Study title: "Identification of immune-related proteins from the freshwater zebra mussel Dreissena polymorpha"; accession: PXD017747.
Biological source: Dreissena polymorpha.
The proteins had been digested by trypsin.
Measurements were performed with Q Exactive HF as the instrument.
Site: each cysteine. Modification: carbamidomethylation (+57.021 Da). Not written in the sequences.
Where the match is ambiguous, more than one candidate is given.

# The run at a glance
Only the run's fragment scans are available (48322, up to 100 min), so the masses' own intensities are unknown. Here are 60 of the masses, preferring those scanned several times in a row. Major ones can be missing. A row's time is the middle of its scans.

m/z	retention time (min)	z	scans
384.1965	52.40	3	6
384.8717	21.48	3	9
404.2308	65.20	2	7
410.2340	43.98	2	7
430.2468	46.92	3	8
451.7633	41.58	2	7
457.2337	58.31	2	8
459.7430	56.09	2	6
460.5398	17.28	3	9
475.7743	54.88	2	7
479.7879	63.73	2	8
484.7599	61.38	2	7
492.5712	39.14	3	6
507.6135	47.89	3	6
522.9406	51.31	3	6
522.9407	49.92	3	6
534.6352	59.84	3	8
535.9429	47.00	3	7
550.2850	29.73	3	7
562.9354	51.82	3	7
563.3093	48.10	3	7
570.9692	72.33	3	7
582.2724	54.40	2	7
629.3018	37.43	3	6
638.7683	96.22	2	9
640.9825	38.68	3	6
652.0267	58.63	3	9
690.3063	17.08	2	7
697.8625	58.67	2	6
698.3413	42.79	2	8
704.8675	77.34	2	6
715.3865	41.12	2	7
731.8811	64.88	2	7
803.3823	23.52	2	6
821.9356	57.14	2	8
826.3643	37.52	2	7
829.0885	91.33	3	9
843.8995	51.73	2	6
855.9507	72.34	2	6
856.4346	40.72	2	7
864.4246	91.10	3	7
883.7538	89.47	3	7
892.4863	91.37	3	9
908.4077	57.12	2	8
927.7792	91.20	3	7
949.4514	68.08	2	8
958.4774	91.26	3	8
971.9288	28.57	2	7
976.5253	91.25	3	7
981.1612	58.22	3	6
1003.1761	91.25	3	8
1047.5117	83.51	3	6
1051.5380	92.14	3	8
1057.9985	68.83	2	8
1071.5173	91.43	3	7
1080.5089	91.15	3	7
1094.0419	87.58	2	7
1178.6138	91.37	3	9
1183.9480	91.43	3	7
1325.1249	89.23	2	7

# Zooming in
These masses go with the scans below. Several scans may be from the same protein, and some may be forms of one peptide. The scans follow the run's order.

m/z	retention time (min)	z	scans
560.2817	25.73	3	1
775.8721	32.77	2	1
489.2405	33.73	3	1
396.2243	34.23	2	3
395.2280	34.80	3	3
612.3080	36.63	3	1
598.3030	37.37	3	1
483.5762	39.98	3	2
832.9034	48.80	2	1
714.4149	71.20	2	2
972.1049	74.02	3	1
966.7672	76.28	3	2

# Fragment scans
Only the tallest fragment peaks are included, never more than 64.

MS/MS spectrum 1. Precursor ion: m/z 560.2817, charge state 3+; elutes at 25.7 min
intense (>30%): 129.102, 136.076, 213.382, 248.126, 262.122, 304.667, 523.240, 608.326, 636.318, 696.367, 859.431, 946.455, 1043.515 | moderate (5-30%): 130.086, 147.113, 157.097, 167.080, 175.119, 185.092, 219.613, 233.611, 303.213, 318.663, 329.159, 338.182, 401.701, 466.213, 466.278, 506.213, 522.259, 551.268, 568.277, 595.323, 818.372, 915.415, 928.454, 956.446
Likeliest peptide: GRDHGLPSYTEYRK
How sure: firm, 99%
Source protein: Peroxidasin (DPMN_039541, A0A9D4CW58)
Ion assignments: 147.113 [y1], 303.213 [y2], 466.278 [y3], 595.323 [y4], 696.367 [y5], 859.431 [y6], 946.455 [y7], 1043.515 [y8], 522.259 [y8^2], 329.159 [b3], 466.213 [b4], 233.611 [b4^2], 523.240 [b5], 262.122 [b5^2], 636.318 [b6], 318.663 [b6^2], 129.102 [y1-18], 130.086 [y1-17], 928.454 [y7-18], 506.213 [b5-17], 401.701 [b8-18^2], 608.326 [a6], 157.097 [int PS-28], 167.080 [int PS-18], 185.092 [int PS], 136.076 [Y immonium]

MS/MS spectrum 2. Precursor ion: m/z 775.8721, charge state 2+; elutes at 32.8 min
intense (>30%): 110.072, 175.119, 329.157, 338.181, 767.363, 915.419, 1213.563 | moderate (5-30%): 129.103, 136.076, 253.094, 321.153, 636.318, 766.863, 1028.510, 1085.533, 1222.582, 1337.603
Against scan 1, the neutral mass is about 128.09 Da lighter. The peaks in common include scan 1's b3 and b6. Shifted by that mass: scan 1's y2 to 175.119 (y1 here), y3 to 338.181 (y2 here), y8 to 915.419 (y7 here).
Likeliest peptide: GRDHGLPSYTEYR
How sure: firm, 99%
Source protein: Peroxidasin (DPMN_039541, A0A9D4CW58)
Ion assignments: 175.119 [y1], 338.181 [y2], 915.419 [y7], 1028.510 [y8], 1085.533 [y9], 1222.582 [y10], 1337.603 [y11], 329.157 [b3], 636.318 [b6], 1213.563 [b11], 321.153 [y2-17], 766.863 [prec-18^2], 767.363 [prec-17^2], 253.094 [int DH], 110.072 [H immonium], 136.076 [Y immonium]

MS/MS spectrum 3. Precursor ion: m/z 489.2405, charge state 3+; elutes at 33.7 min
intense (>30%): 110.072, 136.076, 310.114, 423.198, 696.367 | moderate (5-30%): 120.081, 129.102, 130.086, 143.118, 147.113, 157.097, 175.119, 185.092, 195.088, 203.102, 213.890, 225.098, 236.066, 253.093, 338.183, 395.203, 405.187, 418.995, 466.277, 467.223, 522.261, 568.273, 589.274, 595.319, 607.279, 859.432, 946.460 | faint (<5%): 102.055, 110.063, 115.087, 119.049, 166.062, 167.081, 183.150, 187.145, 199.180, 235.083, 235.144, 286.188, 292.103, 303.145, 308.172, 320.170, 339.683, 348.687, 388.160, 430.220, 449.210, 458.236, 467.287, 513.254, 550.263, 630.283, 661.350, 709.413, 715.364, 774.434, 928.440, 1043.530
Compared with scan 1, the neutral mass is about 213.12 Da lighter. Recurring here: that scan's y1, y3, y4, y5, y6, y7 and y8^2. Moved by the same mass: scan 1's b4 to 253.093 (b2 here), b5 to 310.114 (b3 here), b6 to 423.198 (b4 here).
Likeliest peptide: DHGLPSYTEYRK
How sure: firm, 99%
Source protein: Peroxidasin (DPMN_039541, A0A9D4CW58)
Ion assignments: 147.113 [y1], 466.277 [y3], 595.319 [y4], 696.367 [y5], 348.687 [y5^2], 859.432 [y6], 430.220 [y6^2], 946.460 [y7], 522.261 [y8^2], 253.093 [b2], 310.114 [b3], 423.198 [b4], 607.279 [b6], 129.102 [y1-18], 130.086 [y1-17], 286.188 [y2-17], 339.683 [y5-18^2], 513.254 [y8-18^2], 235.083 [b2-18], 292.103 [b3-18], 405.187 [b4-18], 589.274 [b6-18], 225.098 [a2], 395.203 [a4], 157.097 [int PS-28], 167.081 [int PS-18], 185.092 [int PS], 195.088 [int HG], 308.172 [int HGL], 320.170 [int YR], 550.263 [int TEYR], 102.055 [E immonium], 110.072 [H immonium], 136.076 [Y immonium]

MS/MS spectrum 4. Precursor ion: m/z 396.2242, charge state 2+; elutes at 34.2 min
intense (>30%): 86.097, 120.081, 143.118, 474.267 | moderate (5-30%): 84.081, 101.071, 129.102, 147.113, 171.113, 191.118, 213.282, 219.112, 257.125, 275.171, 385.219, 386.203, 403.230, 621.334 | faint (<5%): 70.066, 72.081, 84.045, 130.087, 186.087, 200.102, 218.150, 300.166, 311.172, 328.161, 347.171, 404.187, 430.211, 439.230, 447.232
Likeliest peptide: GLFAQGAK
How sure: firm, 99%
Source protein: Peroxidasin (DPMN_039541, A0A9D4CW58)
Ion assignments: 147.113 [y1], 218.150 [y2], 275.171 [y3], 403.230 [y4], 474.267 [y5], 621.334 [y6], 311.172 [y6^2], 171.113 [b2], 129.102 [y1-18], 130.087 [y1-17], 385.219 [y4-18], 386.203 [y4-17], 143.118 [a2], 186.087 [int QG], 191.118 [int FA-28], 200.102 [int AQ], 219.112 [int FA], 257.125 [int AQG], 328.161 [int AQGA], 347.171 [int FAQ], 84.045 [Q-17 immonium], 84.081 [K-17 immonium], 86.097 [L/I immonium], 101.071 [Q immonium], 120.081 [F immonium]

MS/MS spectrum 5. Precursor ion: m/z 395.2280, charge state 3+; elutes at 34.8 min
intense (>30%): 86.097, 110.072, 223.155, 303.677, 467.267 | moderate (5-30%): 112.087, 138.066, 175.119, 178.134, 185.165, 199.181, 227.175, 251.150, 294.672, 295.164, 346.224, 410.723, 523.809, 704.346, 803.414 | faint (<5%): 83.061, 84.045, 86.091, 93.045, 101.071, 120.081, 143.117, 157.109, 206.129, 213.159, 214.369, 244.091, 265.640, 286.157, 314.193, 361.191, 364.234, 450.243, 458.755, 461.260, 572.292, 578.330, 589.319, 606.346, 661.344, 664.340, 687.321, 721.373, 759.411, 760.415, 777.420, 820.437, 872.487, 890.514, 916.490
Likeliest peptide: HILVDQFRR
How sure: firm, 99%
Source protein: Peroxidasin (DPMN_039541, A0A9D4CW58)
Ion assignments: 175.119 [y1], 606.346 [y4], 303.677 [y4^2], 721.373 [y5], 361.191 [y5^2], 820.437 [y6], 410.723 [y6^2], 467.267 [y7^2], 523.809 [y8^2], 251.150 [b2], 364.234 [b3], 578.330 [b5], 157.109 [y1-18], 314.193 [y2-17], 461.260 [y3-17], 589.319 [y4-17], 295.164 [y4-17^2], 704.346 [y5-17], 803.414 [y6-17], 458.755 [y7-17^2], 346.224 [b3-18], 223.155 [a2], 185.165 [int LV-28], 199.181 [int IL-28], 213.159 [int LV], 227.175 [int IL], 244.091 [int DQ], 84.045 [Q-17 immonium], 86.097 [L/I immonium], 101.071 [Q immonium], 110.072 [H immonium], 112.087 [R-17 immonium], 120.081 [F immonium]

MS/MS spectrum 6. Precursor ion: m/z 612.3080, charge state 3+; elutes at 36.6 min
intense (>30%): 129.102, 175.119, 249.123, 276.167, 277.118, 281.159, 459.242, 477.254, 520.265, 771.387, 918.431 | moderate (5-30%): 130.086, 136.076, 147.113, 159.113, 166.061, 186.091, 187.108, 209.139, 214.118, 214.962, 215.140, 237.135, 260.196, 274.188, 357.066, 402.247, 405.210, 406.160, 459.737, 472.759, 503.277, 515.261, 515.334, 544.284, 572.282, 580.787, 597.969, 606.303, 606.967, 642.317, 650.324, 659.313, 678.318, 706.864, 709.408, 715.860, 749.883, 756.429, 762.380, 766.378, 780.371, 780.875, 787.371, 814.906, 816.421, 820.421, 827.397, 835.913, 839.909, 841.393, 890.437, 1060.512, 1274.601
Likeliest peptide: FEELRNEIQDRETR
How sure: firm, 99%
Source protein: Peroxidasin (DPMN_039541, A0A9D4CW58)
Ion assignments: 175.119 [y1], 276.167 [y2], 405.210 [y3], 281.159 [y4^2], 459.242 [y7^2], 580.787 [y9^2], 477.254 [y11^3], 520.265 [y12^3], 277.118 [b2], 406.160 [b3], 918.431 [b7], 1274.601 [b10], 715.860 [b11^2], 780.371 [b12^2], 544.284 [y4-17], 659.313 [y5-17], 787.371 [y6-17], 650.324 [y10-17^2], 706.864 [y11-17^2], 835.913 [y13-17^2], 771.387 [b6-18], 249.123 [a2], 890.437 [a7], 606.303 [prec-18^3], 780.875 [b12^2 iso1]

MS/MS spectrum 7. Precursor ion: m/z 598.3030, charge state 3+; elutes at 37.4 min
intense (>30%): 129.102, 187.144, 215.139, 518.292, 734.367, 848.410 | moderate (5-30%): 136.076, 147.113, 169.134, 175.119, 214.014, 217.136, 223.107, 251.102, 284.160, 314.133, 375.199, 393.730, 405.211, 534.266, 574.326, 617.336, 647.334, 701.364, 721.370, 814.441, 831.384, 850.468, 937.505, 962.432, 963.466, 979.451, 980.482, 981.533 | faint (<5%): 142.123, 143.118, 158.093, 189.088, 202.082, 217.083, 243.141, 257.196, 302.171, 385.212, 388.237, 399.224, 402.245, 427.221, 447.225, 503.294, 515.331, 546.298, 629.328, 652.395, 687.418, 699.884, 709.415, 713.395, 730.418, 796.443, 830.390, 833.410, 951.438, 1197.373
Likeliest peptide: KKMPSEIMNSELTER
How sure: firm, 99%
Source protein: Peroxidasin (DPMN_039541, A0A9D4CW58)
Ion assignments: 175.119 [y1], 405.211 [y3], 518.292 [y4], 647.334 [y5], 734.367 [y6], 848.410 [y7], 979.451 [y8], 257.196 [b2], 129.102 [b2^2], 388.237 [b3], 701.364 [b6], 814.441 [b7], 158.093 [y1-17], 629.328 [y5-18], 831.384 [y7-17], 962.432 [y8-17], 796.443 [b7-18], 187.144 [int LT-28], 189.088 [int SE-28], 202.082 [int NS], 215.139 [int LT], 217.083 [int SE], 314.133 [int PSE], 427.221 [int PSEI]

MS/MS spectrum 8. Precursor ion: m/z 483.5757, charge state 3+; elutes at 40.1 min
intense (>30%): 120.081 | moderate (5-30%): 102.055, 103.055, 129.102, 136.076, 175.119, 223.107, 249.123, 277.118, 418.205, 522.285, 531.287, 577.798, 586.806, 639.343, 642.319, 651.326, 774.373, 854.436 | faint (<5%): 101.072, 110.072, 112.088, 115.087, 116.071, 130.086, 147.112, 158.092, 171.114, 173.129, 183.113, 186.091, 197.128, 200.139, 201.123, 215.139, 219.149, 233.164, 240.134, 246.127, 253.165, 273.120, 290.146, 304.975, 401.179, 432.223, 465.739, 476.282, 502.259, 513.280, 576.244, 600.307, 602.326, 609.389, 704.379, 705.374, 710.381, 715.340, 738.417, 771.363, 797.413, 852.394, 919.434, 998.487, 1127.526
Likeliest peptide: FEELRNEIQDR
How sure: firm, 99%
Source protein: Peroxidasin (DPMN_039541, A0A9D4CW58)
Ion assignments: 175.119 [y1], 290.146 [y2], 418.205 [y3], 531.287 [y4], 774.373 [y6], 465.739 [y7^2], 522.285 [y8^2], 586.806 [y9^2], 651.326 [y10^2], 277.118 [b2], 158.092 [y1-17], 273.120 [y2-17], 401.179 [y3-17], 513.280 [y4-18], 642.319 [y5-18], 577.798 [y9-18^2], 249.123 [a2], 101.072 [Q immonium], 102.055 [E immonium], 112.088 [R-17 immonium], 120.081 [F immonium]

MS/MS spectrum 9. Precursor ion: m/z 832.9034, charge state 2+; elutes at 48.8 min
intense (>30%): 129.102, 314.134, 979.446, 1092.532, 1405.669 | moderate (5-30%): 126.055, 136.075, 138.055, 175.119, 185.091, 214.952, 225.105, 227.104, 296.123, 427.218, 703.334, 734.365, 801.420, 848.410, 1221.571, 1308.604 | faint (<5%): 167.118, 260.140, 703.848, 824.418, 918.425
Relative to scan 7, this peptide measures about 128.09 Da lighter. Shared peaks include that scan's y1, y6, y7 and y8. Moved by the same mass: that scan's b3 to 260.140 (b2 here).
Likeliest peptide: KMPSEIMNSELTER
How sure: firm, 99%
Source protein: Peroxidasin (DPMN_039541, A0A9D4CW58)
Ion assignments: 175.119 [y1], 734.365 [y6], 848.410 [y7], 979.446 [y8], 1092.532 [y9], 1221.571 [y10], 1308.604 [y11], 1405.669 [y12], 703.334 [y12^2], 260.140 [b2], 185.091 [int PS], 296.123 [int PSE-18], 314.134 [int PSE], 427.218 [int PSEI]

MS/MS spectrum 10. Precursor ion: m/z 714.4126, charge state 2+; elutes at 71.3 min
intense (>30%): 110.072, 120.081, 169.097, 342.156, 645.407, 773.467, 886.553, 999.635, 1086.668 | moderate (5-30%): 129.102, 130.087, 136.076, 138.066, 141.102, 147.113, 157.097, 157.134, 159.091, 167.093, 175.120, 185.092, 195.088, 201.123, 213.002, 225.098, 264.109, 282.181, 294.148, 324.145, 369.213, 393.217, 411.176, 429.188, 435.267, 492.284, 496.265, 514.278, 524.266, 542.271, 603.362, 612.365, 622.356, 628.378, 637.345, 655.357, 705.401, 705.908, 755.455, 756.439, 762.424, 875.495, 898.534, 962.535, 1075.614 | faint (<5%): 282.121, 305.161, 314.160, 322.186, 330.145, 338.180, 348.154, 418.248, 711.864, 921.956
Likeliest peptide: FGHSLIQPILFR
How sure: firm, 99%
Source protein: Peroxidasin (DPMN_039541, A0A9D4CW58)
Ion assignments: 175.120 [y1], 322.186 [y2], 435.267 [y3], 645.407 [y5], 773.467 [y6], 886.553 [y7], 999.635 [y8], 1086.668 [y9], 612.365 [y10^2], 342.156 [b3], 429.188 [b4], 542.271 [b5], 655.357 [b6], 305.161 [y2-17], 418.248 [y3-17], 628.378 [y5-17], 756.439 [y6-17], 603.362 [y10-18^2], 324.145 [b3-18], 411.176 [b4-18], 524.266 [b5-18], 637.345 [b6-18], 314.160 [a3], 514.278 [a5], 705.401 [prec-18^2], 167.093 [int GH-28], 195.088 [int GH], 201.123 [int SL], 225.098 [int HS], 264.109 [int GHS-18], 282.121 [int GHS], 338.180 [int HSL], 110.072 [H immonium], 120.081 [F immonium], 705.908 [prec-18^2 iso1]
Probably co-isolated: LAPALSLGNVVVM(ox)K (2+), giving 147.113 [y1], 282.181 [b3], 294.148 [y2], 393.217 [y3], 492.284 [y4], 962.535 [y9], 1075.614 [y10]

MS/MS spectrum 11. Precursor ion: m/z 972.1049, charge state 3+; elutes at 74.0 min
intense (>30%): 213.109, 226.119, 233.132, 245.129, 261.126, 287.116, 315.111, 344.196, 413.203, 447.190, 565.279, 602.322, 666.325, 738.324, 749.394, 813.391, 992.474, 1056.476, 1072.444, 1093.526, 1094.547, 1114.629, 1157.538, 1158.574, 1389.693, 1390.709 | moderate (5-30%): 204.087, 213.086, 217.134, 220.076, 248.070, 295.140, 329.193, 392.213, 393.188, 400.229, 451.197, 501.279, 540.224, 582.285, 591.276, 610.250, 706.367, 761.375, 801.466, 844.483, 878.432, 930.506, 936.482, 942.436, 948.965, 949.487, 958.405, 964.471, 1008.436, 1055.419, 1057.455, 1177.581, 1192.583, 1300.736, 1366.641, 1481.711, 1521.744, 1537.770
Likeliest peptide: M(ox)LGEYQGYNPTVDSSVTNEFTTAAM(ox)R
How sure: firm, 99%
Source protein: Peroxidasin (DPMN_039541, A0A9D4CW58)
Ion assignments: 393.188 [y3], 565.279 [y5], 666.325 [y6], 813.391 [y7], 942.436 [y8], 1056.476 [y9], 1157.538 [y10], 261.126 [b2], 447.190 [b4], 610.250 [b5], 738.324 [b6], 958.405 [b8], 1072.444 [b9], 329.193 [y3-64], 400.229 [y4-64], 501.279 [y5-64], 602.322 [y6-64], 749.394 [y7-64], 878.432 [y8-64], 1093.526 [y10-64], 1055.419 [b9-17], 233.132 [a2], 413.203 [int PTVD]

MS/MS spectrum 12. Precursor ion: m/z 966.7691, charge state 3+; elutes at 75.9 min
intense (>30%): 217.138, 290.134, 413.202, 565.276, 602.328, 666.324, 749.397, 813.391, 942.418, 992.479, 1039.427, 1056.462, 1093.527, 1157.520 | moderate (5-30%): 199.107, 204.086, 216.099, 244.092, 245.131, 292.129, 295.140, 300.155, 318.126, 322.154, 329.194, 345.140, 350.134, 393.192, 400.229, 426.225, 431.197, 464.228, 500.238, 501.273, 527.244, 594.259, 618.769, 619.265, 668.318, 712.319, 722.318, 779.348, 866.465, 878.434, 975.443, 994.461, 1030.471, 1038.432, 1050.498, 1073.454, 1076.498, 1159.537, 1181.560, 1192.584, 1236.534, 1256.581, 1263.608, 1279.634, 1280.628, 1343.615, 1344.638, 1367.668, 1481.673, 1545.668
Relative to scan 11, the neutral mass is about 16.01 Da lighter. The peaks in common include that scan's y3, y5, y6, y7 and y10. Shifted by that mass: scan 11's b6 to 722.318.
Likeliest peptide: MLGEYQGYNPTVDSSVTNEFTTAAM(ox)R
How sure: firm, 99%
Source protein: Peroxidasin (DPMN_039541, A0A9D4CW58)
Ion assignments: 322.154 [y2], 393.192 [y3], 464.228 [y4], 565.276 [y5], 666.324 [y6], 813.391 [y7], 1157.520 [y10], 1256.581 [y11], 1343.615 [y12], 1545.668 [y14], 245.131 [b2], 431.197 [b4], 594.259 [b5], 722.318 [b6], 779.348 [b7], 329.194 [y3-64], 400.229 [y4-64], 602.328 [y6-64], 749.397 [y7-64], 878.434 [y8-64], 992.479 [y9-64], 1093.527 [y10-64], 1279.634 [y12-64], 1038.432 [b9-18], 1039.427 [b9-17], 1236.534 [b11-18], 217.138 [a2], 199.107 [int PT], 216.099 [int TN], 244.092 [int NE], 292.129 [int YQ], 300.155 [int LGE], 345.140 [int TNE], 350.134 [int GEY], 413.202 [int PTVD], 500.238 [int PTVDS]

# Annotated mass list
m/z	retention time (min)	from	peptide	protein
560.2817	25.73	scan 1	GRDHGLPSYTEYRK	Peroxidasin (A0A9D4CW58)
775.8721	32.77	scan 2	GRDHGLPSYTEYR	Peroxidasin (A0A9D4CW58)
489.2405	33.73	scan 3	DHGLPSYTEYRK	Peroxidasin (A0A9D4CW58)
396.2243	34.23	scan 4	GLFAQGAK	Peroxidasin (A0A9D4CW58)
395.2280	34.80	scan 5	HILVDQFRR	Peroxidasin (A0A9D4CW58)
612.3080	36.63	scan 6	FEELRNEIQDRETR	Peroxidasin (A0A9D4CW58)
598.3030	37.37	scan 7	KKMPSEIMNSELTER	Peroxidasin (A0A9D4CW58)
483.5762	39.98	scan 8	FEELRNEIQDR	Peroxidasin (A0A9D4CW58)
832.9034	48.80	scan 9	KMPSEIMNSELTER	Peroxidasin (A0A9D4CW58)
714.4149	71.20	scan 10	FGHSLIQPILFR	Peroxidasin (A0A9D4CW58)
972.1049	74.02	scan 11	M(ox)LGEYQGYNPTVDSSVTNEFTTAAM(ox)R	Peroxidasin (A0A9D4CW58)
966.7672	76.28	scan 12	MLGEYQGYNPTVDSSVTNEFTTAAM(ox)R	Peroxidasin (A0A9D4CW58)

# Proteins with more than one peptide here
- Scans 1, 2, 3, 4, 5, 6, 7, 8, 9, 10, 11 and 12: 11 peptides of Peroxidasin (DPMN_039541, A0A9D4CW58). These scans cover residues 592-629, 666-688, 708-721, 731-744 and 780-788 of its 1017 residues.